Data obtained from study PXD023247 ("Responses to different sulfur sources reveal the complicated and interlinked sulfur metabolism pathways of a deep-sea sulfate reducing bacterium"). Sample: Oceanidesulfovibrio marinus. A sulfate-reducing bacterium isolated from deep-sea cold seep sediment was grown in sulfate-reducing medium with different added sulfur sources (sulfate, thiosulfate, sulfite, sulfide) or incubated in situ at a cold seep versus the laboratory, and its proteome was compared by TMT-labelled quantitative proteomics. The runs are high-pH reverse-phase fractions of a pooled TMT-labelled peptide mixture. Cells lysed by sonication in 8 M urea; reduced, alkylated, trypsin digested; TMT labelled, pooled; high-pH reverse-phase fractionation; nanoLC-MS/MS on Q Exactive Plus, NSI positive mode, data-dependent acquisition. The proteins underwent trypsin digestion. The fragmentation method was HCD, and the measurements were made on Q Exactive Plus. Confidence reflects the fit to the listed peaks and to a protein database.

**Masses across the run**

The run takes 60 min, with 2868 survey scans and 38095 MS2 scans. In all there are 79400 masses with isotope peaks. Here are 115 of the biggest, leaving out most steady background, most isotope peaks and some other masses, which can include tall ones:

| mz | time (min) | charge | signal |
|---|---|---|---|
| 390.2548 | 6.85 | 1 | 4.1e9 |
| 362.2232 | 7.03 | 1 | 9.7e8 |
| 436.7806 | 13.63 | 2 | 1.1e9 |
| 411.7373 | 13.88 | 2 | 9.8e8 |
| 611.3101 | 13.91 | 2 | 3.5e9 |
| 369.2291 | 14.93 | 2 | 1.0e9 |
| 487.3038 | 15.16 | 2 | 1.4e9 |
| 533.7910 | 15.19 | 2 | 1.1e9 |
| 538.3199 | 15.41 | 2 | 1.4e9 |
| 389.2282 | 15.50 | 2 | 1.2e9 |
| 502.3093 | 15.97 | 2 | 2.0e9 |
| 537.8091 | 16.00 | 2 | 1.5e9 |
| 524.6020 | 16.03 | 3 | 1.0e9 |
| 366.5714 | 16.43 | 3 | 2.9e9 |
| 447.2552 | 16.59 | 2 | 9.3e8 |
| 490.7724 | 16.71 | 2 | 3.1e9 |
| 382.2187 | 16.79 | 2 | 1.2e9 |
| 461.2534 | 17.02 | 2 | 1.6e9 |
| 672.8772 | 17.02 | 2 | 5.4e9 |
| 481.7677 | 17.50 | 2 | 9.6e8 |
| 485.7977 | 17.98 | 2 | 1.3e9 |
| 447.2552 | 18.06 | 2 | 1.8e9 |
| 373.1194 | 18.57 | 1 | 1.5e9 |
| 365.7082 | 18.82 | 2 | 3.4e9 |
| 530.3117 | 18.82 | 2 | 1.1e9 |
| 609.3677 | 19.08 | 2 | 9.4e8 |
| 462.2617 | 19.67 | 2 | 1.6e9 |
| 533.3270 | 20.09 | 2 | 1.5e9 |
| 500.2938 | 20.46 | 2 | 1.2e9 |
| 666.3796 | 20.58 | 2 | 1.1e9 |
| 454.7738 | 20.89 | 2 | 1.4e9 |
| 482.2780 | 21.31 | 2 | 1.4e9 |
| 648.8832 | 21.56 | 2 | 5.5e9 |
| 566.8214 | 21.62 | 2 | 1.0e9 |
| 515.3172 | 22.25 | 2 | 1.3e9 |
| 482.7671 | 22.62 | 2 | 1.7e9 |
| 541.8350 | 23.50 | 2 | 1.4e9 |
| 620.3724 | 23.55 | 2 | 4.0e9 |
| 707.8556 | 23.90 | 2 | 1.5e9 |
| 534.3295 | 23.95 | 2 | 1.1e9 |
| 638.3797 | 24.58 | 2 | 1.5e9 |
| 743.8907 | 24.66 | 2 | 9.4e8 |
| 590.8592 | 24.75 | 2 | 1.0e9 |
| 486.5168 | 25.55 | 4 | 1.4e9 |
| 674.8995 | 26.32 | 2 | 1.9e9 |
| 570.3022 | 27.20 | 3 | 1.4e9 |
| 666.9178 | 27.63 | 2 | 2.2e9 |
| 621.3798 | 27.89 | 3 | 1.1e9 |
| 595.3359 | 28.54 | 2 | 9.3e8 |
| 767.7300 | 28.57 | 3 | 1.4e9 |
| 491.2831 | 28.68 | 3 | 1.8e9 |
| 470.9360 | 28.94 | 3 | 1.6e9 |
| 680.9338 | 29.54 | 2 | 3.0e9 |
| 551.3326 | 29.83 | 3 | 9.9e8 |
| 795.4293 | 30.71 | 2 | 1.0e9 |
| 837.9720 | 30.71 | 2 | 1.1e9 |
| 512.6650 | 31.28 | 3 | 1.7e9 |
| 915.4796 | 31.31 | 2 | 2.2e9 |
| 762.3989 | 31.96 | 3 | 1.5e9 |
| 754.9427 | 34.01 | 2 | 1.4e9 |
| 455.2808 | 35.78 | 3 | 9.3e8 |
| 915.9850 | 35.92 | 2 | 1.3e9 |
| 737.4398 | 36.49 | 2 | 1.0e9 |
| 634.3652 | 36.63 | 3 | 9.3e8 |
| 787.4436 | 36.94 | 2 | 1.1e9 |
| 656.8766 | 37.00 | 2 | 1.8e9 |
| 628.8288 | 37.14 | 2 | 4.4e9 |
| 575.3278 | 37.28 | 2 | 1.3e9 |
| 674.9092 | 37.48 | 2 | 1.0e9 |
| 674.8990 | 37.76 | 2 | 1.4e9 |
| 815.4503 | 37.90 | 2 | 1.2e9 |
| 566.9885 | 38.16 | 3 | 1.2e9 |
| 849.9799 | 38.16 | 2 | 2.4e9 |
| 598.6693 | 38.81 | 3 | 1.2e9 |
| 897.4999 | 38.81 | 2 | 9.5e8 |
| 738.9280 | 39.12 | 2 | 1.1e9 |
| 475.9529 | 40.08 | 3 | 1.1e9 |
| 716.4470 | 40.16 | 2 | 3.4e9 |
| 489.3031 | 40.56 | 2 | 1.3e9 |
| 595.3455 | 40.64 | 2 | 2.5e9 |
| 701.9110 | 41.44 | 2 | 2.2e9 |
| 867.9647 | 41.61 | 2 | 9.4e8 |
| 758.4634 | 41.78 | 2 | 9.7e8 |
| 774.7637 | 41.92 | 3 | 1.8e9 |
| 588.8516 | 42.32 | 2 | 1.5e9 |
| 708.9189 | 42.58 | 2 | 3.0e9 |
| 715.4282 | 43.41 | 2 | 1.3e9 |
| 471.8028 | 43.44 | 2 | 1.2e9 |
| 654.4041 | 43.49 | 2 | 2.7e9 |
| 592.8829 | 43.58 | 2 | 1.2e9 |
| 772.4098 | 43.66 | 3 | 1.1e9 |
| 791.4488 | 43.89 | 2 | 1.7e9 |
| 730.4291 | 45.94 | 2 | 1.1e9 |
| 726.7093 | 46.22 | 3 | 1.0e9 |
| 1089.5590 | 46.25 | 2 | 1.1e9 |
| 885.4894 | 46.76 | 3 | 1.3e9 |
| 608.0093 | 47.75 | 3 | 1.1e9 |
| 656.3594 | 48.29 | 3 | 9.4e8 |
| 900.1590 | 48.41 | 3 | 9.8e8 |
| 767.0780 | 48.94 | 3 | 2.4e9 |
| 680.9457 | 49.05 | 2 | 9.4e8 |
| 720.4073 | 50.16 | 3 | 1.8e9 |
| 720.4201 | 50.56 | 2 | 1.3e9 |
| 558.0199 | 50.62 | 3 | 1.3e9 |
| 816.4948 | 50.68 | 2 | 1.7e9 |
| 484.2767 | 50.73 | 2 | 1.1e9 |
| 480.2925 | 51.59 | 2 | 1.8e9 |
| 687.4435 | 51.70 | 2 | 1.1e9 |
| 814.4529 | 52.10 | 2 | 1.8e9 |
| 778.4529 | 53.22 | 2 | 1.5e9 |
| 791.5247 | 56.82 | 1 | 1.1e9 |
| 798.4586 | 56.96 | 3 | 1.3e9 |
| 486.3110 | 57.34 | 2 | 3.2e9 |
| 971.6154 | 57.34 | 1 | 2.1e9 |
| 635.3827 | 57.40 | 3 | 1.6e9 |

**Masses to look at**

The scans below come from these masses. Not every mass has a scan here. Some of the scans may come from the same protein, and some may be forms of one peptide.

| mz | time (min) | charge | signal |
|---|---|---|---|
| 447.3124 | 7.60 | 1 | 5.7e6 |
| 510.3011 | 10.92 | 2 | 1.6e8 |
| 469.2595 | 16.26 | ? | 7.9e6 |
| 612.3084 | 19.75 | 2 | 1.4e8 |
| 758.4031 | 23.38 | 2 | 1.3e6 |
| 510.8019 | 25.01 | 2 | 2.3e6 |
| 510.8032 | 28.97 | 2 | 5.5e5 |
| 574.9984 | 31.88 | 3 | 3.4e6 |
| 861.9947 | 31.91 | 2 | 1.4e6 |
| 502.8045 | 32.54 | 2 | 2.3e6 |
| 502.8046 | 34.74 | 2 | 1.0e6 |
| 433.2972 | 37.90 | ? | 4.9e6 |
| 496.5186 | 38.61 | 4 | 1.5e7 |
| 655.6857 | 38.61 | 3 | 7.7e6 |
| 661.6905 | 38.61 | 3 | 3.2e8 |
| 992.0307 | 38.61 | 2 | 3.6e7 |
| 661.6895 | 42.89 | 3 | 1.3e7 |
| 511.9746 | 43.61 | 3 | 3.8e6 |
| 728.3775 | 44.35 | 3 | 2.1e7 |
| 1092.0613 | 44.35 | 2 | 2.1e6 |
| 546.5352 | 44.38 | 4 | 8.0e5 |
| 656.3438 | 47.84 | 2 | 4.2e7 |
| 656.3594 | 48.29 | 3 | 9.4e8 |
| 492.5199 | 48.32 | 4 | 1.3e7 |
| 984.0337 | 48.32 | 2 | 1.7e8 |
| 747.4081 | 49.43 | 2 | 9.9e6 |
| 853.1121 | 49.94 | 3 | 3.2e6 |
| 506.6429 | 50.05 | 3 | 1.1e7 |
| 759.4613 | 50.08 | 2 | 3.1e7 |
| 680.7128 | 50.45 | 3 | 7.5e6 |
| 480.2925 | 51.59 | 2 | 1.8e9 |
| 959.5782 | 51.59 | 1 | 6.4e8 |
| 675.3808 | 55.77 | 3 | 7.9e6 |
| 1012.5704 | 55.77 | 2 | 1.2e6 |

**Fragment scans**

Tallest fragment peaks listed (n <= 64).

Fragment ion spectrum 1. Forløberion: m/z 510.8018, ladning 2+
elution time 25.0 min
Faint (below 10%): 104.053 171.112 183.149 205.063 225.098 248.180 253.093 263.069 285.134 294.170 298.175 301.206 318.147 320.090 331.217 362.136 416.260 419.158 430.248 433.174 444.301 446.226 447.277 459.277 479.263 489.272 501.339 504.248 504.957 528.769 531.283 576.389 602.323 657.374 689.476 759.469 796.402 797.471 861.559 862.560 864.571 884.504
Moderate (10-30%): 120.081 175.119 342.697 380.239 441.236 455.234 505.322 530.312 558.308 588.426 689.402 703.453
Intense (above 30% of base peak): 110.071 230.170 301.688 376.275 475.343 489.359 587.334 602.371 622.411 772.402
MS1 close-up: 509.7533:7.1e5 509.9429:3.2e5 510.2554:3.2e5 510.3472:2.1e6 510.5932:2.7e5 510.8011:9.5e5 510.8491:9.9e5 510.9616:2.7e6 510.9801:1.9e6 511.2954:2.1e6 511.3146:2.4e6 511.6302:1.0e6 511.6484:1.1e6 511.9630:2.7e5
Putative IDs: {"LGM[Oxidation]DVIK[TMT6plex]": 0.99}
Protein: Branched-chain amino acid ABC transporter substrate-binding protein (E8L03_05720, A0ABX6NFS6)
Peaks accounted for:
104.053	immonium M
171.112	b2
230.170	whole tag
318.147	b3
320.090	int. GM[Oxidation]D
362.136	int. M[Oxidation]DV
376.275	y1
419.158	int. GM[Oxidation]DV
433.174	b4
489.359	y2
588.426	y3
703.453	y4

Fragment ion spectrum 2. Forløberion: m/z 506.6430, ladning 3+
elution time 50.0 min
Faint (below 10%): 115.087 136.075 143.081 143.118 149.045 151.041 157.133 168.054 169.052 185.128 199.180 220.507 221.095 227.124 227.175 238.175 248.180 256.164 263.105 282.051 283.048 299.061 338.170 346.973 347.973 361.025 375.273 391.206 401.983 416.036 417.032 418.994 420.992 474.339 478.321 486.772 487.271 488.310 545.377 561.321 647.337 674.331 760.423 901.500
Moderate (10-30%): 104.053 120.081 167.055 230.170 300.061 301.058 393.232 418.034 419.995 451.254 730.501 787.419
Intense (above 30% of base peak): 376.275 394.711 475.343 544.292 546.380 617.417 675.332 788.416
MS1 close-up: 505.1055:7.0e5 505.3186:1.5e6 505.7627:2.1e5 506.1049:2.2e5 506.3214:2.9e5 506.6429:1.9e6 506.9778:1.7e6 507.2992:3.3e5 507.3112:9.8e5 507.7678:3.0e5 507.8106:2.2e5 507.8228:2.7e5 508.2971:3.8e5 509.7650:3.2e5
Putative IDs: {"[TMT6plex]-DAAGMLLAAVK[TMT6plex]": 0.99}
Protein: Branched-chain amino acid ABC transporter substrate-binding protein (E8L03_05720, A0ABX6NFS6)
Peaks accounted for:
104.053	immonium M
115.087	int. AA-CO
143.081	int. AA
157.133	int. LA-CO
185.128	int. LA
199.180	int. LL-CO
227.175	int. LL
230.170	whole tag
238.175	y2^2
256.164	int. LAA
376.275	y1
475.343	y2
487.271	b3
544.292	b4
546.380	y3
617.417	y4
647.337	a5
675.332	b5
730.501	y5
760.423	a6
788.416	b6
901.500	b7

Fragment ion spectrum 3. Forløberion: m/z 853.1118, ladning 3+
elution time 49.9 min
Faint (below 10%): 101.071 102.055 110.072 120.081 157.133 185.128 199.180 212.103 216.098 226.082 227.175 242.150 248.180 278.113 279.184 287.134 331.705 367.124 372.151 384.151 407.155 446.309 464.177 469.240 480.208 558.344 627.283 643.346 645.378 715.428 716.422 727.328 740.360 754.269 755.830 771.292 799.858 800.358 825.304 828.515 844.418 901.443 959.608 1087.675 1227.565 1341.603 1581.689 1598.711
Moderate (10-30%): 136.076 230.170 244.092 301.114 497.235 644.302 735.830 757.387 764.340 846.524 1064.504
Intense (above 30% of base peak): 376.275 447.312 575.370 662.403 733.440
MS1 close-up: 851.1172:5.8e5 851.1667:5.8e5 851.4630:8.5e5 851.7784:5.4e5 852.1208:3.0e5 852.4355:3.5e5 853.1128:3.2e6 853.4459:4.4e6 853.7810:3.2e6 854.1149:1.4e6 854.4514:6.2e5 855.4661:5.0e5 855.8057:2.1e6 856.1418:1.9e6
Putative IDs: {"NPDGLFISGYYNEGALIASQAK[TMT6plex]": 0.99}
Protein: Branched-chain amino acid ABC transporter substrate-binding protein (E8L03_05720, A0ABX6NFS6)
Peaks accounted for:
101.071	immonium Q
102.055	immonium E
120.081	immonium F
136.076	immonium Y
157.133	int. AL-CO
185.128	int. AL
199.180	int. LI-CO
212.103	b2
216.098	int. SQ
226.082	int. NE-H2O
227.175	int. LI
230.170	whole tag
242.150	int. GAL
244.092	int. NE
278.113	int. YN
287.134	int. ASQ
301.114	int. NEG
331.705	y4^2
367.124	b4-NH3
372.151	int. NEGA
376.275	y1
384.151	b4
407.155	int. YNE
447.312	y2
464.177	int. YNEG
469.240	a5
480.208	b5-NH3
497.235	b5
558.344	y3-NH3
575.370	y3
627.283	b6-NH3
643.346	int. PDGLFI
644.302	b6
645.378	y4-NH3
662.403	y4
715.428	y5-H2O
733.440	y5
740.360	b7-NH3
757.387	b7
828.515	y6-H2O
844.418	b8
846.524	y6
901.443	b9
959.608	y7
1064.504	b10
1087.675	y9
1227.565	b11
1341.603	b12
1581.689	b15-NH3
1598.711	b15

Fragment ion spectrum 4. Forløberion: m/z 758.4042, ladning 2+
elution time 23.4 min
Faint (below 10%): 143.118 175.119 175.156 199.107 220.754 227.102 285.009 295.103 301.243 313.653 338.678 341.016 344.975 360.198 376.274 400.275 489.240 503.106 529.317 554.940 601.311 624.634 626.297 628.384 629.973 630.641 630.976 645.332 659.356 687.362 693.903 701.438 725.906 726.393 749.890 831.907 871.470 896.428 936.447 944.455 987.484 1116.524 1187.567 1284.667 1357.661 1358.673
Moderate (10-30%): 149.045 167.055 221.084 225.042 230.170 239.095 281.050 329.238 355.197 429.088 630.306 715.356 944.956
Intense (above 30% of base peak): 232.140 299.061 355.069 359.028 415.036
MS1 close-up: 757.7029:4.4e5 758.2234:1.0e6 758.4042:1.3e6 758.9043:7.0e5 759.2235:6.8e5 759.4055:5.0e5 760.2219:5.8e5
Putative IDs: {"[TMT6plex]-VAEVNEAGGIDGR": 0.90}
Protein: Branched-chain amino acid ABC transporter substrate-binding protein (E8L03_05720, A0ABX6NFS6)
Peaks accounted for:
175.119	y1
230.170	whole tag
232.140	y2
301.243	a1
329.238	b1
400.275	b2
529.317	b3
628.384	b4
645.332	y7
749.890	precursor-NH3^2
871.470	b6
987.484	y10
1116.524	y11
1187.567	y12
1284.667	b11

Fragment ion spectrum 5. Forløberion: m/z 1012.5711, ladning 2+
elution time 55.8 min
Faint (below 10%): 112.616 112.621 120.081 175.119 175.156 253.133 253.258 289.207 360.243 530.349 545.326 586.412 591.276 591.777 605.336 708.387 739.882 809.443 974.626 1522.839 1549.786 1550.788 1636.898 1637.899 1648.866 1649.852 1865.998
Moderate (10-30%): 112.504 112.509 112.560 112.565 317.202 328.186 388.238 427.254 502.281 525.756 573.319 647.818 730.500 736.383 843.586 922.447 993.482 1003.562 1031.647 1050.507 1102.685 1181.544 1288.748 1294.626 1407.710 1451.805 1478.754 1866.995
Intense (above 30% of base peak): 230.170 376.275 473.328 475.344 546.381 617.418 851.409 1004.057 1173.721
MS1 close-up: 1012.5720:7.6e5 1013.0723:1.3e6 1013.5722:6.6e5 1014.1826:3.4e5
Relative to scan 2, this peptide measures about 506.22 Da heavier. Recurring here: scan 2's y1, y2, y3, y4 and y5. Moved by the same mass: that scan's b3 to 993.482 (b8 here), b4 to 1050.507 (b9 here), b5 to 1181.544 (b10 here), b6 to 1294.626 (b11 here), b7 to 1407.710 (b12 here).
Putative IDs: {"[TMT6plex]-SANAYDAAGMLLAAVK[TMT6plex]": 0.99}
Protein: Branched-chain amino acid ABC transporter substrate-binding protein (E8L03_05720, A0ABX6NFS6)
Peaks accounted for:
230.170	whole tag
289.207	a1
317.202	b1
360.243	a2
376.275	y1
388.238	b2
475.344	y2
502.281	b3
545.326	a4
546.381	y3
573.319	b4
617.418	y4
708.387	a5
730.500	y5
736.383	b5
843.586	y6
851.409	b6
922.447	b7
974.626	y7
993.482	b8
1003.562	precursor-H2O^2
1004.057	precursor-NH3^2
1031.647	y8
1050.507	b9
1102.685	y9
1173.721	y10
1181.544	b10
1288.748	y11
1294.626	b11
1407.710	b12
1451.805	y12
1478.754	b13
1522.839	y13
1549.786	b14
1550.788	b14 M+1
1636.898	y14
1637.899	y14 M+1
1648.866	b15

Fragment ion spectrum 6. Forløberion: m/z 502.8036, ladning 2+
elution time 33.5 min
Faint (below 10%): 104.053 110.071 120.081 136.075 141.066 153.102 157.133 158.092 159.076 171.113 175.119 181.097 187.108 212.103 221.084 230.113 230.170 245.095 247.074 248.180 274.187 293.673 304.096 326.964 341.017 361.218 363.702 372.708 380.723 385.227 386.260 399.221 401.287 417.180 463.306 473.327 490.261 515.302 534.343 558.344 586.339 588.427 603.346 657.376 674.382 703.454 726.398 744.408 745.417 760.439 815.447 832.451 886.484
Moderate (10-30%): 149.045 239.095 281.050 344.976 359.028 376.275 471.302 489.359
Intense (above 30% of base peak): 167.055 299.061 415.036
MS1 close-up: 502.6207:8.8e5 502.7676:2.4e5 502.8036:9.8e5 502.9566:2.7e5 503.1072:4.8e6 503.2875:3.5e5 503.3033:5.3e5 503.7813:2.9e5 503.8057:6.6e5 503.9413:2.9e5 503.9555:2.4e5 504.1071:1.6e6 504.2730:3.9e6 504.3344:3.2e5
Compared with scan 1, the neutral mass is about 16.00 Da lighter. Recurring here: scan 1's b2, y1, y2, y3 and y4. Moved by the same mass: scan 1's b4 to 417.180.
Putative IDs: {"LGMDVIK[TMT6plex]": 0.85}
Protein: Branched-chain amino acid ABC transporter substrate-binding protein (E8L03_05720, A0ABX6NFS6)
Peaks accounted for:
104.053	immonium M
153.102	b2-H2O
171.113	b2
230.170	whole tag
376.275	y1
417.180	b4
489.359	y2
588.427	y3
703.454	y4

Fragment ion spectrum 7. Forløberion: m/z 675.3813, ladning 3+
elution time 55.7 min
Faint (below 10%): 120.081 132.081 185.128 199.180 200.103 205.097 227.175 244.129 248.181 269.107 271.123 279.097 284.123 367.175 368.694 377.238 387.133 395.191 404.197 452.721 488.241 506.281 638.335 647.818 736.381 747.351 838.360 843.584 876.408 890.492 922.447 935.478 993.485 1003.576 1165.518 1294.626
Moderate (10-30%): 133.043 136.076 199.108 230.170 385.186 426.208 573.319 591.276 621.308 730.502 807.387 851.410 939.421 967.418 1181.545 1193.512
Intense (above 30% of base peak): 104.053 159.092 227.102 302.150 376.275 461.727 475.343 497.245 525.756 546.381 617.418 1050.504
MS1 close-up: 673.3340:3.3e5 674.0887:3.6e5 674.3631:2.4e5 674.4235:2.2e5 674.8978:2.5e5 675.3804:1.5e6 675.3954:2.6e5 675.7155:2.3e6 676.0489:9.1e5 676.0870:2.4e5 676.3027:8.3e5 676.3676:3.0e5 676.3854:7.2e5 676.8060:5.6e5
The same neutral mass as scan 5, in a different charge state and at about the same time. Recurring here: scan 5's b10, b11, y1, y2, y3, y4, y5 and y6.
Putative IDs: {"[TMT6plex]-SANAYDAAGMLLAAVK[TMT6plex]": 0.99}
Protein: Branched-chain amino acid ABC transporter substrate-binding protein (E8L03_05720, A0ABX6NFS6)
Peaks accounted for:
104.053	immonium M
136.076	immonium Y
200.103	int. AAG
230.170	whole tag
376.275	y1
475.343	y2
546.381	y3
573.319	b4
617.418	y4
730.502	y5
736.381	b5
843.584	y6
851.410	b6
922.447	b7
993.485	b8
1050.504	b9
1181.545	b10
1294.626	b11

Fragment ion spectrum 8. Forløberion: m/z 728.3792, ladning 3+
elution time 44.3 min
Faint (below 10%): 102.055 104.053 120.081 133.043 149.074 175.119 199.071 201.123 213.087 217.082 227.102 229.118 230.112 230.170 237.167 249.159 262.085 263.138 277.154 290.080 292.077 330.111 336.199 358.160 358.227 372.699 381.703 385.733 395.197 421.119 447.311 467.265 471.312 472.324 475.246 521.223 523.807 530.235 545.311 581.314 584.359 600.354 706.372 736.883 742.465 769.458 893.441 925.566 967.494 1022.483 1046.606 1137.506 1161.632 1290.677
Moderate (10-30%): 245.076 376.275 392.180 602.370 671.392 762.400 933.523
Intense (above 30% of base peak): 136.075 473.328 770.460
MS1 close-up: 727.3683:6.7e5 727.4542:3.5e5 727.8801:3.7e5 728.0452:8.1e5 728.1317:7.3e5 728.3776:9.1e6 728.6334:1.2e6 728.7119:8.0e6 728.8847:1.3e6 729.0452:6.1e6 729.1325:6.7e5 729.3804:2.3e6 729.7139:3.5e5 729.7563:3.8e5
Putative IDs: {"[TMT6plex]-QIEAVYLDEMC[Carbamidomethyl]EPK[TMT6plex]": 0.99}
Protein: Branched-chain amino acid ABC transporter substrate-binding protein (E8L03_05720, A0ABX6NFS6)
Peaks accounted for:
102.055	immonium E
104.053	immonium M
133.043	immonium C(cam)
136.075	immonium Y
201.123	int. LD-CO
217.082	int. DE-CO
227.102	int. EP
229.118	int. LD
230.170	whole tag
237.167	y2^2
245.076	int. DE
249.159	int. YL-CO
262.085	int. C[Carbamidomethyl]E-CO
263.138	int. VY
277.154	int. YL
290.080	int. C[Carbamidomethyl]E
292.077	int. MC[Carbamidomethyl]
358.160	int. LDE
358.227	b1
372.699	y4-H2O^2
376.275	y1
381.703	y4^2
392.180	int. YLD
421.119	int. EMC[Carbamidomethyl]
471.312	b2
473.328	y2
521.223	int. YLDE
584.359	y3-H2O
600.354	b3
602.370	y3
671.392	b4
742.465	a5
762.400	y4
770.460	b5
893.441	y5
933.523	b6
1022.483	y6
1046.606	b7
1137.506	y7
1161.632	b8
1290.677	b9

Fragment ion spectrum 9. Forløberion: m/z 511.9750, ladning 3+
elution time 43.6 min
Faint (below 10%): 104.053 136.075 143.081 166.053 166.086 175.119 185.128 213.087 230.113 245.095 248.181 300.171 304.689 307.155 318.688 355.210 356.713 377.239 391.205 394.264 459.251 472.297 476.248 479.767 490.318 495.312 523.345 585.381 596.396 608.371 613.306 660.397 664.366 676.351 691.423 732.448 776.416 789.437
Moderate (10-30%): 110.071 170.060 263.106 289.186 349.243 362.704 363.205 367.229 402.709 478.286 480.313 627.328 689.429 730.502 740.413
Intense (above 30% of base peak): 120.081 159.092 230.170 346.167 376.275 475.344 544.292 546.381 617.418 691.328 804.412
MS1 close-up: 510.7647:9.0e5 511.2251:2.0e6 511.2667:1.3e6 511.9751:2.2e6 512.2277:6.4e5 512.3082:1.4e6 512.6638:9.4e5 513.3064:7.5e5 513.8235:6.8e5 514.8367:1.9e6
Relative to scan 2, the neutral mass is about 16.00 Da heavier. Shared peaks include scan 2's b4, y1, y2, y3, y4 and y5. Moved by the same mass: scan 2's b5 to 691.328, b6 to 804.412.
Putative IDs: {"[TMT6plex]-DAAGM[Oxidation]LLAAVK[TMT6plex]": 0.99}
Protein: Branched-chain amino acid ABC transporter substrate-binding protein (E8L03_05720, A0ABX6NFS6)
Peaks accounted for:
104.053	immonium M
143.081	int. AA
185.128	int. LA
230.170	whole tag
376.275	y1
475.344	y2
544.292	b4
546.381	y3
617.418	y4
627.328	b5-CH4SO
691.328	b5
730.502	y5
740.413	b6-CH4SO
776.416	a6
804.412	b6

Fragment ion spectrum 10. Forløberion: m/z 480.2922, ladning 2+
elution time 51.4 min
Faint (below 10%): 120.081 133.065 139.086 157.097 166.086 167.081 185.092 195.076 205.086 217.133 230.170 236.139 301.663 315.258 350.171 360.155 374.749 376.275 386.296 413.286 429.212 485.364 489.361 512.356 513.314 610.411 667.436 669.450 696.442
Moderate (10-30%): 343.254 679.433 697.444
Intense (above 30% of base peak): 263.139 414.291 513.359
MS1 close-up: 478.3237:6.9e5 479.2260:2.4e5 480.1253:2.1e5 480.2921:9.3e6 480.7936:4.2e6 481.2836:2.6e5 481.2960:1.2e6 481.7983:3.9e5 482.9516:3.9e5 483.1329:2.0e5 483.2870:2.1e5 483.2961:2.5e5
Putative IDs: {"[TMT6plex]-IAVPSPF": 0.99}
Protein: Branched-chain amino acid ABC transporter substrate-binding protein (E8L03_05720, A0ABX6NFS6)
Peaks accounted for:
120.081	immonium F
157.097	int. PS-CO
166.086	y1
167.081	int. PS-H2O
185.092	int. PS
230.170	whole tag
263.139	y2
315.258	a1
343.254	b1
350.171	y3
386.296	a2
414.291	b2
429.212	y4-H2O
485.364	a3
513.359	b3
610.411	b4
669.450	a5
679.433	b5-H2O
697.444	b5

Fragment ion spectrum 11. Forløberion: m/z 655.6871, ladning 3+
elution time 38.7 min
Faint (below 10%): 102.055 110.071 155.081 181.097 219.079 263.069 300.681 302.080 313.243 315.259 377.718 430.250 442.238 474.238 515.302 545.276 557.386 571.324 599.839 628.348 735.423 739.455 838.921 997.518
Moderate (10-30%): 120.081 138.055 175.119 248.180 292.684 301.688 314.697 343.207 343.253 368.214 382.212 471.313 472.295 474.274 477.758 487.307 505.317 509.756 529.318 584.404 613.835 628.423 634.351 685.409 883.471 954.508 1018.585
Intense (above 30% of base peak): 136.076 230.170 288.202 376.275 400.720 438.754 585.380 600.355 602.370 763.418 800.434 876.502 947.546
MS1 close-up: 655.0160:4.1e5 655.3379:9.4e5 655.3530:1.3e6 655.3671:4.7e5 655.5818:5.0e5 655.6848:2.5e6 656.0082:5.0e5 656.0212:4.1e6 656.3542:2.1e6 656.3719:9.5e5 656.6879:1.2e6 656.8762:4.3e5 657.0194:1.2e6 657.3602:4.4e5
Putative IDs: {"[TMT6plex]-IQEYLAAM[Oxidation]DT[Dehydrated]PEK[TMT6plex]": 0.85}
Protein: Branched-chain amino acid ABC transporter substrate-binding protein (E8L03_05720, A0ABX6NFS6)
Peaks accounted for:
102.055	immonium E
136.076	immonium Y
181.097	int. T[Dehydrated]P
219.079	int. AM[Oxidation]
230.170	whole tag
263.069	int. M[Oxidation]D
292.684	y3-H2O^2
301.688	y3^2
315.259	a1
343.207	y4^2
343.253	b1
376.275	y1
400.720	y5^2
442.238	y6-CH4SO^2
471.313	b2
474.238	y6^2
477.758	y7-CH4SO^2
487.307	y2-H2O
505.317	y2
509.756	y7^2
545.276	y8^2
600.355	b3
602.370	y3
634.351	precursor-CH4SO^3
685.409	y4
735.423	a4
763.418	b4
800.434	y5
876.502	b5
883.471	y6-CH4SO
947.546	b6
954.508	y7-CH4SO
1018.585	b7

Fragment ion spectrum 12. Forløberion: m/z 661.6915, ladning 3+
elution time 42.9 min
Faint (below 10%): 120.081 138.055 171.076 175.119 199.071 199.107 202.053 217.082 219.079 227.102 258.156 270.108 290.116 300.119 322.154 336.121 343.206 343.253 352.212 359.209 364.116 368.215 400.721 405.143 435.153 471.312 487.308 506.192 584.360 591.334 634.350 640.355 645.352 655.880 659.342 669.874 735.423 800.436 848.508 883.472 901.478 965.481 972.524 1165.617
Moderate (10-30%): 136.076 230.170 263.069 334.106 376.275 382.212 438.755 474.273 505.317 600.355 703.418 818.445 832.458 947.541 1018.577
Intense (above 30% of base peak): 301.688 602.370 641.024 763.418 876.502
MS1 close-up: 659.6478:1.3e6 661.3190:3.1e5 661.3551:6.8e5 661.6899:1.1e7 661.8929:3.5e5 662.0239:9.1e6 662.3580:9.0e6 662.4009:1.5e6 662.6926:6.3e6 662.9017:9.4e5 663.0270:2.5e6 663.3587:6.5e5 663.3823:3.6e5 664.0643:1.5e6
Relative to scan 11, this peptide measures about 18.01 Da heavier. Shared peaks include that scan's b4, b5, b6, b7, y1, y2, y3 and y3^2. Moved by the same mass, divided by the ion's charge: scan 11's y4 to 703.418, y4^2 to 352.212, y5 to 818.445.
Putative IDs: {"[TMT6plex]-IQEYLAAM[Oxidation]DTPEK[TMT6plex]": 0.99}
Protein: Branched-chain amino acid ABC transporter substrate-binding protein (E8L03_05720, A0ABX6NFS6)
Peaks accounted for:
136.076	immonium Y
199.071	int. DT-H2O
199.107	int. TP
217.082	int. DT
219.079	int. AM[Oxidation]
227.102	int. PE
230.170	whole tag
263.069	int. M[Oxidation]D
290.116	int. AAM[Oxidation]
301.688	y3^2
334.106	int. AM[Oxidation]D
343.206	y4-H2O^2
343.253	b1
352.212	y4^2
364.116	int. M[Oxidation]DT
376.275	y1
400.721	y5-H2O^2
405.143	int. AAM[Oxidation]D
435.153	int. AM[Oxidation]DT
471.312	b2
487.308	y2-H2O
505.317	y2
584.360	y3-H2O
600.355	b3
602.370	y3
640.355	precursor-CH4SO^3
703.418	y4
735.423	a4
763.418	b4
800.436	y5-H2O
818.445	y5
848.508	a5
876.502	b5
901.478	y6-CH4SO
947.541	b6
965.481	y6
972.524	y7-CH4SO
1018.577	b7
1165.617	b8

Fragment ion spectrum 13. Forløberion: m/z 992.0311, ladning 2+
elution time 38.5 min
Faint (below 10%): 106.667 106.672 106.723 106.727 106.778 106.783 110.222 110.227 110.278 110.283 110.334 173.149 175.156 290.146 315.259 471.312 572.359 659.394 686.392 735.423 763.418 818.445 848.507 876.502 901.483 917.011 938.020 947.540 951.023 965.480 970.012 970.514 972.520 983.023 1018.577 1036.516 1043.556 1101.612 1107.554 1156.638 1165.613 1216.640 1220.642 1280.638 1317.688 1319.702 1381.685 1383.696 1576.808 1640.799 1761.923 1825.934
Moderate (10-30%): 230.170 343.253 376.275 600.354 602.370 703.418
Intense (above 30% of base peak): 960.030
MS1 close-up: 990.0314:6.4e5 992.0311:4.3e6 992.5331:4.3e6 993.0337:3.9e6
Same neutral mass as scan 12, in a different charge state, but 4 min earlier. The peaks in common include scan 12's b6, b7, b8, y1, y3, y4, y5 and y6.
Putative IDs: {"[TMT6plex]-IQEYLAAM[Oxidation]DTPEK[TMT6plex]": 0.99}
Protein: Branched-chain amino acid ABC transporter substrate-binding protein (E8L03_05720, A0ABX6NFS6)
Peaks accounted for:
230.170	whole tag
315.259	a1
343.253	b1
376.275	y1
471.312	b2
572.359	a3
600.354	b3
602.370	y3
686.392	y4-NH3
703.418	y4
735.423	a4
763.418	b4
818.445	y5
848.507	a5
876.502	b5
901.483	y6-CH4SO
947.540	b6
960.030	precursor-CH4SO^2
965.480	y6
972.520	y7-CH4SO
983.023	precursor-H2O^2
1018.577	b7
1036.516	y7
1043.556	y8-CH4SO
1101.612	b8-CH4SO
1107.554	y8
1156.638	y9-CH4SO
1165.613	b8
1216.640	b9-CH4SO
1220.642	y9
1280.638	b9
1317.688	b10-CH4SO
1319.702	y10-CH4SO
1381.685	b10
1383.696	y10
1576.808	y12-CH4SO
1640.799	y12

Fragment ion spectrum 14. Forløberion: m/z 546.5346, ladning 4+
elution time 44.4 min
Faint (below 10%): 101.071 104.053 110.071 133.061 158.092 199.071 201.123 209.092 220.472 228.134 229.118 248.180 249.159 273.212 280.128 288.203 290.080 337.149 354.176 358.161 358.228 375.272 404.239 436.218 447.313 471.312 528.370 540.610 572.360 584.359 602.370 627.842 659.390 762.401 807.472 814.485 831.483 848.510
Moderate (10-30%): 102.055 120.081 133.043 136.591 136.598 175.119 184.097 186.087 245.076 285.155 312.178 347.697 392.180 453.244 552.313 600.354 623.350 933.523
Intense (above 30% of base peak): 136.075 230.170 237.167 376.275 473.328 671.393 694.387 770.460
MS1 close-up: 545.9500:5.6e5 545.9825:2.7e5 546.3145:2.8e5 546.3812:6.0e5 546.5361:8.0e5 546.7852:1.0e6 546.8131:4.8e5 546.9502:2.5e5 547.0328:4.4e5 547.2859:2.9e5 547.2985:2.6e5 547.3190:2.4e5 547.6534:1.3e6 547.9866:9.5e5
The same neutral mass as scan 8, at another charge and at about the same time. Recurring here: scan 8's b4, b5, b6, y1, y2, y2^2, y3 and y4.
Putative IDs: {"[TMT6plex]-QIEAVYLDEMC[Carbamidomethyl]EPK[TMT6plex]": 0.99}
Protein: Branched-chain amino acid ABC transporter substrate-binding protein (E8L03_05720, A0ABX6NFS6)
Peaks accounted for:
101.071	immonium Q
102.055	immonium E
104.053	immonium M
133.043	immonium C(cam)
136.075	immonium Y
201.123	int. LD-CO
229.118	int. LD
230.170	whole tag
237.167	y2^2
245.076	int. DE
290.080	int. C[Carbamidomethyl]E
358.161	int. LDE
358.228	b1
376.275	y1
392.180	int. YLD
471.312	b2
473.328	y2
572.360	a3
584.359	y3-H2O
600.354	b3
602.370	y3
671.393	b4
762.401	y4
770.460	b5
933.523	b6

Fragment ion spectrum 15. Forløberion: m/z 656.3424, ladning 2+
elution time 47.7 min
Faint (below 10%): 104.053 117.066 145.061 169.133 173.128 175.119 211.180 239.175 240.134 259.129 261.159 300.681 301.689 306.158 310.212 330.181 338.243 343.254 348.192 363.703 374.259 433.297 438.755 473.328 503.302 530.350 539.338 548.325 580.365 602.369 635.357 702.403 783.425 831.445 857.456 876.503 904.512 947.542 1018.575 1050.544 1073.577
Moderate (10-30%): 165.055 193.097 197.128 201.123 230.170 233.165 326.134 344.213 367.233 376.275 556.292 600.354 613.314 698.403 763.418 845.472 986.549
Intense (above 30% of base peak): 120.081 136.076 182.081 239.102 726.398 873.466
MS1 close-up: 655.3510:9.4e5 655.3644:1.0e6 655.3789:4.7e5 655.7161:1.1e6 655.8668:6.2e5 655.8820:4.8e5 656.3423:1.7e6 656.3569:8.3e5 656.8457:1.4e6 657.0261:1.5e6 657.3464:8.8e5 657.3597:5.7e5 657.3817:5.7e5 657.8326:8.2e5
Putative IDs: {"[TMT6plex]-NPDGLFISGY": 0.99}
Protein: Branched-chain amino acid ABC transporter substrate-binding protein (E8L03_05720, A0ABX6NFS6)
Peaks accounted for:
117.066	int. SG-CO
120.081	immonium F
136.076	immonium Y
145.061	int. SG
173.128	int. IS-CO
182.081	y1
201.123	int. IS
230.170	whole tag
233.165	int. LF-CO
239.102	y2
261.159	int. LF
326.134	y3
330.181	int. FIS-H2O
344.213	b1
348.192	int. FIS
556.292	b3
613.314	b4
698.403	a5
726.398	b5
845.472	a6
873.466	b6
986.549	b7
1073.577	b8

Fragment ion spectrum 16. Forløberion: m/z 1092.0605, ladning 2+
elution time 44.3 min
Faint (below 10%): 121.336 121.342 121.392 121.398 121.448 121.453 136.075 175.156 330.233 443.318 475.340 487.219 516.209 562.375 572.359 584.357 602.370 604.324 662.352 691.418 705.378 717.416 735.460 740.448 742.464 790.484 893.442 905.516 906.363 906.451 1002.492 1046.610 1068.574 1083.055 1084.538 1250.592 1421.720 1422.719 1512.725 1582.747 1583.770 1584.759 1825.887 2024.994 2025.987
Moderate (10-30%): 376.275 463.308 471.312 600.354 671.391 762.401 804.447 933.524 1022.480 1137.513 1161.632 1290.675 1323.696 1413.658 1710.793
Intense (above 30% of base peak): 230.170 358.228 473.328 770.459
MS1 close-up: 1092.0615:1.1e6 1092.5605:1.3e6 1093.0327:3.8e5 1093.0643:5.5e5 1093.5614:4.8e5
Same neutral mass as scan 14, in a different charge state and at about the same time. The peaks in common include that scan's b3, b4, b5, b6, y1, y2, y3 and y4.
Putative IDs: {"[TMT6plex]-QIEAVYLDEMC[Carbamidomethyl]EPK[TMT6plex]": 0.99}
Protein: Branched-chain amino acid ABC transporter substrate-binding protein (E8L03_05720, A0ABX6NFS6)
Peaks accounted for:
136.075	immonium Y
230.170	whole tag
330.233	a1
358.228	b1
376.275	y1
443.318	a2
471.312	b2
473.328	y2
572.359	a3
584.357	y3-H2O
600.354	b3
602.370	y3
671.391	b4
742.464	a5
762.401	y4
770.459	b5
893.442	y5
933.524	b6
1022.480	y6
1046.610	b7
1083.055	precursor-H2O^2
1137.513	y7
1161.632	b8
1250.592	y8
1290.675	b9
1413.658	y9
1421.720	b10
1422.719	b10 M+1
1512.725	y10
1583.770	y11
1710.793	b12
1825.887	y13

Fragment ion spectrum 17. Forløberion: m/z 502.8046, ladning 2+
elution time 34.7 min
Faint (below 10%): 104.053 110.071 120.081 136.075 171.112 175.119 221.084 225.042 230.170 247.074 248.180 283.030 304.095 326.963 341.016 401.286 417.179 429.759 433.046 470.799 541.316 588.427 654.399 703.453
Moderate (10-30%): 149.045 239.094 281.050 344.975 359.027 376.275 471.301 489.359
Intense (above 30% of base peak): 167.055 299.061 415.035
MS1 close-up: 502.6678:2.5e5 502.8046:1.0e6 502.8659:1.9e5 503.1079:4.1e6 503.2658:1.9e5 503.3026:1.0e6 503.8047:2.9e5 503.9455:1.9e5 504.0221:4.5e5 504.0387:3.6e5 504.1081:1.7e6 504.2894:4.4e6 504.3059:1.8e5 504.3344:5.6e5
The same precursor as scan 6. Recurring here: that scan's b2, b4, y1, y2, y3 and y4.
Putative IDs: {"LGMDVIK[TMT6plex]": 0.85}
Protein: Branched-chain amino acid ABC transporter substrate-binding protein (E8L03_05720, A0ABX6NFS6)
Peaks accounted for:
104.053	immonium M
171.112	b2
230.170	whole tag
376.275	y1
417.179	b4
489.359	y2
588.427	y3
703.453	y4

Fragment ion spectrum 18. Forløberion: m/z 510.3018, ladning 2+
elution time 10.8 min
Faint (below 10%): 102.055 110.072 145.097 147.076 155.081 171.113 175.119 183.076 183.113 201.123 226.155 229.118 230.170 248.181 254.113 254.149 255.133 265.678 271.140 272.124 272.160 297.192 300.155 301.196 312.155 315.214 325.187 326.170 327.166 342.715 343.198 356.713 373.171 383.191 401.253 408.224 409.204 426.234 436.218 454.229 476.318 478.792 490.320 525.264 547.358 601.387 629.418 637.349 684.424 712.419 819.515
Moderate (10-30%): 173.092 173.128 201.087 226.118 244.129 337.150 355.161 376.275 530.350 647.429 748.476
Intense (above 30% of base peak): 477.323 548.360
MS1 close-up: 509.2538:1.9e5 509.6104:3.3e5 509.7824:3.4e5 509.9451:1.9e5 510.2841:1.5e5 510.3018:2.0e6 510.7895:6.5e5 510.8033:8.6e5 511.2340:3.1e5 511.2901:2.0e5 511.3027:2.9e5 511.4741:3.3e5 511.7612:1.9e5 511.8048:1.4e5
Putative IDs: {"EAATVATK[TMT6plex]": 0.99}
Protein: Branched-chain amino acid ABC transporter substrate-binding protein (E8L03_05720, A0ABX6NFS6)
Peaks accounted for:
102.055	a1
171.113	int. VA
173.092	a2
173.128	int. TV-CO
183.076	b2-H2O
183.113	int. TV-H2O
201.087	b2
201.123	int. TV
230.170	whole tag
244.129	a3
254.113	b3-H2O
254.149	int. ATV-H2O
272.124	b3
272.160	int. ATV
315.214	y4-H2O^2
343.198	int. AATV
355.161	b4-H2O
373.171	b4
376.275	y1
401.253	y6-H2O^2
454.229	b5-H2O
477.323	y2
525.264	b6-H2O
530.350	y3-H2O
548.360	y3
629.418	y4-H2O
647.429	y4
748.476	y5
819.515	y6

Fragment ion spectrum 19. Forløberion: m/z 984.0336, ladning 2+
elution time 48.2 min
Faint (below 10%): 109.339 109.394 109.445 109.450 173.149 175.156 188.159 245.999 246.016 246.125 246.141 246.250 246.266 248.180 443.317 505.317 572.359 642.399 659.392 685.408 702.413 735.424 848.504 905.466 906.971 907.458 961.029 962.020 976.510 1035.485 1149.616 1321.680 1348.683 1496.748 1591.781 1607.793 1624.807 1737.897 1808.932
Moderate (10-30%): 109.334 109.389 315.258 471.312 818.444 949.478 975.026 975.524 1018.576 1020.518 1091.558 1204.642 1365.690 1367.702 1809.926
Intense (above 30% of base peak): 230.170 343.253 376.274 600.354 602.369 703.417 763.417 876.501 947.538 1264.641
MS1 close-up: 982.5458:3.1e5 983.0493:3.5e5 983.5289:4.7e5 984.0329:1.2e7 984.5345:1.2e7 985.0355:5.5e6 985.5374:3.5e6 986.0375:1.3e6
Compared with scan 13, this peptide measures about 16.00 Da lighter. The peaks in common include that scan's b4, b5, b6, b7, y1, y3, y4 and y5. Shifted by that mass: that scan's b8 to 1149.616, b9 to 1264.641, b10 to 1365.690, y6 to 949.478, y7 to 1020.518.
Putative IDs: {"[TMT6plex]-IQEYLAAMDTPEK[TMT6plex]": 0.99}
Protein: Branched-chain amino acid ABC transporter substrate-binding protein (E8L03_05720, A0ABX6NFS6)
Peaks accounted for:
230.170	whole tag
315.258	a1
343.253	b1
376.274	y1
443.317	a2
471.312	b2
505.317	y2
572.359	a3
600.354	b3
602.369	y3
685.408	y4-H2O
703.417	y4
735.424	a4
763.417	b4
818.444	y5
848.504	a5
876.501	b5
947.538	b6
949.478	y6
975.026	precursor-H2O^2
975.524	precursor-NH3^2
1018.576	b7
1020.518	y7
1091.558	y8
1149.616	b8
1204.642	y9
1264.641	b9
1365.690	b10
1367.702	y10
1496.748	y11
1591.781	b12
1624.807	y12

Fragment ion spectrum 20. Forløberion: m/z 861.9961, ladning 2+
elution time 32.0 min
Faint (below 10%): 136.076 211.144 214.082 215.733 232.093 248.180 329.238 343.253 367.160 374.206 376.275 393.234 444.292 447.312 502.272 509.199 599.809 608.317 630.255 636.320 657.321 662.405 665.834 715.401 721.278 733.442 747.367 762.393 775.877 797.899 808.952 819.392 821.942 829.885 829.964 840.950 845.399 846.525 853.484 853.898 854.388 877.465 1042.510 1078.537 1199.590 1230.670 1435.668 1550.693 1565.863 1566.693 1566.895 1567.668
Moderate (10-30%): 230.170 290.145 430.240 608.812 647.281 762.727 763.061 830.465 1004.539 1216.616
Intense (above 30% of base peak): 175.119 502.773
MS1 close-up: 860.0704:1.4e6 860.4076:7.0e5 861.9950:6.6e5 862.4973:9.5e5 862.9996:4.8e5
Compared with scan 3, the neutral mass is about 834.34 Da lighter. The peaks in common include that scan's y1, y2, y4, y5 and y6. Moved by the same mass: scan 3's b11 to 393.234 (b1 here).
Putative IDs: {"[TMT6plex]-YNEGALIASQAK[TMT6plex]": 0.85}
Protein: Branched-chain amino acid ABC transporter substrate-binding protein (E8L03_05720, A0ABX6NFS6)
Peaks accounted for:
136.076	immonium Y
230.170	whole tag
376.275	y1
393.234	b1
447.312	y2
636.320	b3
662.405	y4
733.442	y5
846.525	y6
853.484	precursor-NH3^2
877.465	b6

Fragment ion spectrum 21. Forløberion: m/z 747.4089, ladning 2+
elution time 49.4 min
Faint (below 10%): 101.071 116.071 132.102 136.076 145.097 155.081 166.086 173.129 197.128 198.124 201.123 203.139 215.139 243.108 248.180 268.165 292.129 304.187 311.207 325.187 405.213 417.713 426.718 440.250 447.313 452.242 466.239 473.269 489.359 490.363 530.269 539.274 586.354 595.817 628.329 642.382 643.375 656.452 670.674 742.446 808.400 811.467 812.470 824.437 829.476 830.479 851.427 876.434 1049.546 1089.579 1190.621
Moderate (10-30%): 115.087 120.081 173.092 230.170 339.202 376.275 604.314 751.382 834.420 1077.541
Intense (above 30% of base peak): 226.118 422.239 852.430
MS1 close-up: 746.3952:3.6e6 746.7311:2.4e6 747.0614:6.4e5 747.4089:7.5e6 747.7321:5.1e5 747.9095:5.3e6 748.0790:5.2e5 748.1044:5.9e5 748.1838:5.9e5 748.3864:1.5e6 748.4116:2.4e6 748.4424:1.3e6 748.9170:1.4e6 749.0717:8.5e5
Putative IDs: {"[TMT6plex]-GTTDFTPQLTAL": 0.99}
Protein: Branched-chain amino acid ABC transporter substrate-binding protein (E8L03_05720, A0ABX6NFS6)
Peaks accounted for:
101.071	immonium Q
120.081	immonium F
132.102	y1
203.139	y2
230.170	whole tag
304.187	y3
339.202	int. PQL
440.250	int. TPQL
604.314	b4
642.382	y6
751.382	b5
824.437	a6
834.420	b6-H2O
852.430	b6
1049.546	a8
1077.541	b8
1190.621	b9

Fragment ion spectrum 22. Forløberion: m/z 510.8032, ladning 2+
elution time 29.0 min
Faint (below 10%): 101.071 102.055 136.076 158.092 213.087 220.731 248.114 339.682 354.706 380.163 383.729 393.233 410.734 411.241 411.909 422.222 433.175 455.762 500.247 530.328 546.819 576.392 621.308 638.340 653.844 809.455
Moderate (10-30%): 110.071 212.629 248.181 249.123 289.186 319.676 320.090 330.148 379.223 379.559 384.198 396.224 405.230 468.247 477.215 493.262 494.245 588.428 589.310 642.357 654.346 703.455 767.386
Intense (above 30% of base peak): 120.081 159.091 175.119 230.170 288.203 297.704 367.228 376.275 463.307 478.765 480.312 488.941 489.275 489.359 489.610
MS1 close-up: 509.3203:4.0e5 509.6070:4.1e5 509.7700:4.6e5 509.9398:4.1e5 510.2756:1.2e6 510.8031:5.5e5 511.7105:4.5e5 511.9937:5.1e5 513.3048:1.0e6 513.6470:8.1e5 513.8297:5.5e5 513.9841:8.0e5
Same precursor as scan 1, but 4 min later. The peaks in common include scan 1's b4, y1, y2, y3 and y4.
Putative IDs: {"LGM[Oxidation]DVIK[TMT6plex]": 0.75}
Protein: Branched-chain amino acid ABC transporter substrate-binding protein (E8L03_05720, A0ABX6NFS6), if the peptide is right
Peaks accounted for:
230.170	whole tag
376.275	y1
433.175	b4
468.247	b5-CH4SO
489.359	y2
588.428	y3
703.455	y4

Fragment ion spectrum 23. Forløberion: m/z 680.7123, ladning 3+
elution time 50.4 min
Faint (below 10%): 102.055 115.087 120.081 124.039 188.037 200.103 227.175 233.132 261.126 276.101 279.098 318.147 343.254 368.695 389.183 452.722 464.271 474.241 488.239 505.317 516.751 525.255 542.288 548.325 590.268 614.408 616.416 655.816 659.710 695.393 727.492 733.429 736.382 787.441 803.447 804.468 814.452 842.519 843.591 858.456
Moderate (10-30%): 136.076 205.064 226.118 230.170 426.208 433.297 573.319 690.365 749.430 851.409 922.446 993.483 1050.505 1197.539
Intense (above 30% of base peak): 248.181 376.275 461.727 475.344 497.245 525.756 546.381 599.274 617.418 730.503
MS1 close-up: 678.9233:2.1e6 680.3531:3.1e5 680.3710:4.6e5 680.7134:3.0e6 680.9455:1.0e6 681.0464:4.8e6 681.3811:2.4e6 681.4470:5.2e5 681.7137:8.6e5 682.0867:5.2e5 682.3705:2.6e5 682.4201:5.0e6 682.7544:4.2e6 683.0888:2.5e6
Compared with scan 5, this peptide measures about 15.99 Da heavier. The peaks in common include that scan's b8, b9, y1, y2, y3, y4, y5 and y6. Shifted by that mass: that scan's b10 to 1197.539.
Putative IDs: {"[TMT6plex]-SANAYDAAGM[Oxidation]LLAAVK[TMT6plex]": 0.99}
Protein: Branched-chain amino acid ABC transporter substrate-binding protein (E8L03_05720, A0ABX6NFS6)
Peaks accounted for:
136.076	immonium Y
200.103	int. AAG
205.064	int. GM[Oxidation]
227.175	int. LL
230.170	whole tag
233.132	int. M[Oxidation]L-CO
261.126	int. M[Oxidation]L
276.101	int. AGM[Oxidation]
279.098	int. YD
318.147	int. GM[Oxidation]L
376.275	y1
389.183	int. AGM[Oxidation]L
475.344	y2
546.381	y3
573.319	b4
617.418	y4
730.503	y5
736.382	b5
843.591	y6
851.409	b6
922.446	b7
993.483	b8
1050.505	b9
1197.539	b10

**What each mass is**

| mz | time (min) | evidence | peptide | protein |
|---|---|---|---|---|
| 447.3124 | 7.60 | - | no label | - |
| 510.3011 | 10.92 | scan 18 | EAATVATK[TMT6plex] | Branched-chain amino acid ABC transporter substrate-binding protein (A0ABX6NFS6) |
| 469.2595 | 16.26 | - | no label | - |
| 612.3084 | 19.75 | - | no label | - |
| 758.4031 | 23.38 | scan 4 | [TMT6plex]-VAEVNEAGGIDGR | Branched-chain amino acid ABC transporter substrate-binding protein (A0ABX6NFS6) |
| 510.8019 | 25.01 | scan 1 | LGM[Oxidation]DVIK[TMT6plex] | Branched-chain amino acid ABC transporter substrate-binding protein (A0ABX6NFS6) |
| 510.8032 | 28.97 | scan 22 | LGM[Oxidation]DVIK[TMT6plex] (uncertain) | Branched-chain amino acid ABC transporter substrate-binding protein (A0ABX6NFS6), if the peptide is right |
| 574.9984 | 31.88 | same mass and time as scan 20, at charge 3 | [TMT6plex]-YNEGALIASQAK[TMT6plex] | Branched-chain amino acid ABC transporter substrate-binding protein (A0ABX6NFS6) |
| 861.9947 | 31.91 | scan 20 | [TMT6plex]-YNEGALIASQAK[TMT6plex] | Branched-chain amino acid ABC transporter substrate-binding protein (A0ABX6NFS6) |
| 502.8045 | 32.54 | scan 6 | LGMDVIK[TMT6plex] | Branched-chain amino acid ABC transporter substrate-binding protein (A0ABX6NFS6) |
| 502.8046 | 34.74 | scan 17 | LGMDVIK[TMT6plex] | Branched-chain amino acid ABC transporter substrate-binding protein (A0ABX6NFS6) |
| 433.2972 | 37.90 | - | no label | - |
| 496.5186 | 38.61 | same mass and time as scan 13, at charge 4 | [TMT6plex]-IQEYLAAM[Oxidation]DTPEK[TMT6plex] | Branched-chain amino acid ABC transporter substrate-binding protein (A0ABX6NFS6) |
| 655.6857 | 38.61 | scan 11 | [TMT6plex]-IQEYLAAM[Oxidation]DT[Dehydrated]PEK[TMT6plex] | Branched-chain amino acid ABC transporter substrate-binding protein (A0ABX6NFS6) |
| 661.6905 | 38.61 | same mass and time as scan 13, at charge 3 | [TMT6plex]-IQEYLAAM[Oxidation]DTPEK[TMT6plex] | Branched-chain amino acid ABC transporter substrate-binding protein (A0ABX6NFS6) |
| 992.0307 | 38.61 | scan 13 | [TMT6plex]-IQEYLAAM[Oxidation]DTPEK[TMT6plex] | Branched-chain amino acid ABC transporter substrate-binding protein (A0ABX6NFS6) |
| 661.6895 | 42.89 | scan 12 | [TMT6plex]-IQEYLAAM[Oxidation]DTPEK[TMT6plex] | Branched-chain amino acid ABC transporter substrate-binding protein (A0ABX6NFS6) |
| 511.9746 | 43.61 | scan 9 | [TMT6plex]-DAAGM[Oxidation]LLAAVK[TMT6plex] | Branched-chain amino acid ABC transporter substrate-binding protein (A0ABX6NFS6) |
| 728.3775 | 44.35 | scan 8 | [TMT6plex]-QIEAVYLDEMC[Carbamidomethyl]EPK[TMT6plex] | Branched-chain amino acid ABC transporter substrate-binding protein (A0ABX6NFS6) |
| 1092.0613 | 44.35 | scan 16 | [TMT6plex]-QIEAVYLDEMC[Carbamidomethyl]EPK[TMT6plex] | Branched-chain amino acid ABC transporter substrate-binding protein (A0ABX6NFS6) |
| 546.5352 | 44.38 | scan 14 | [TMT6plex]-QIEAVYLDEMC[Carbamidomethyl]EPK[TMT6plex] | Branched-chain amino acid ABC transporter substrate-binding protein (A0ABX6NFS6) |
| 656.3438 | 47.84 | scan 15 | [TMT6plex]-NPDGLFISGY | Branched-chain amino acid ABC transporter substrate-binding protein (A0ABX6NFS6) |
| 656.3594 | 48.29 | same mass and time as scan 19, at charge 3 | [TMT6plex]-IQEYLAAMDTPEK[TMT6plex] | Branched-chain amino acid ABC transporter substrate-binding protein (A0ABX6NFS6) |
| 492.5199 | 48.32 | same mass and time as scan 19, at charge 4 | [TMT6plex]-IQEYLAAMDTPEK[TMT6plex] | Branched-chain amino acid ABC transporter substrate-binding protein (A0ABX6NFS6) |
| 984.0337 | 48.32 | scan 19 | [TMT6plex]-IQEYLAAMDTPEK[TMT6plex] | Branched-chain amino acid ABC transporter substrate-binding protein (A0ABX6NFS6) |
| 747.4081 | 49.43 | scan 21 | [TMT6plex]-GTTDFTPQLTAL | Branched-chain amino acid ABC transporter substrate-binding protein (A0ABX6NFS6) |
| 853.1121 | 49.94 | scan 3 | NPDGLFISGYYNEGALIASQAK[TMT6plex] | Branched-chain amino acid ABC transporter substrate-binding protein (A0ABX6NFS6) |
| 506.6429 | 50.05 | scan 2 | [TMT6plex]-DAAGMLLAAVK[TMT6plex] | Branched-chain amino acid ABC transporter substrate-binding protein (A0ABX6NFS6) |
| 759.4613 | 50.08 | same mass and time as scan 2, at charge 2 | [TMT6plex]-DAAGMLLAAVK[TMT6plex] | Branched-chain amino acid ABC transporter substrate-binding protein (A0ABX6NFS6) |
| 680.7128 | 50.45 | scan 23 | [TMT6plex]-SANAYDAAGM[Oxidation]LLAAVK[TMT6plex] | Branched-chain amino acid ABC transporter substrate-binding protein (A0ABX6NFS6) |
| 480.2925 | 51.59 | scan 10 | [TMT6plex]-IAVPSPF | Branched-chain amino acid ABC transporter substrate-binding protein (A0ABX6NFS6) |
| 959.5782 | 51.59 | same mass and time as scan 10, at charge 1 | [TMT6plex]-IAVPSPF | Branched-chain amino acid ABC transporter substrate-binding protein (A0ABX6NFS6) |
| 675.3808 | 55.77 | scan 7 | [TMT6plex]-SANAYDAAGMLLAAVK[TMT6plex] | Branched-chain amino acid ABC transporter substrate-binding protein (A0ABX6NFS6) |
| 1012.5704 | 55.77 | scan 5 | [TMT6plex]-SANAYDAAGMLLAAVK[TMT6plex] | Branched-chain amino acid ABC transporter substrate-binding protein (A0ABX6NFS6) |

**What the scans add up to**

- Scans 1, 2, 3, 4, 5, 6, 7, 8, 9, 10, 11, 12, 13, 14, 15, 16, 17, 18, 19, 20, 21 and 23: 12 peptides of Branched-chain amino acid ABC transporter substrate-binding protein (E8L03_05720, A0ABX6NFS6). These scans cover residues 29-35, 54-88, 208-219, 223-244, 246-252, 308-323 and 332-344 of its 383 residues. Scan 22 may belong here too.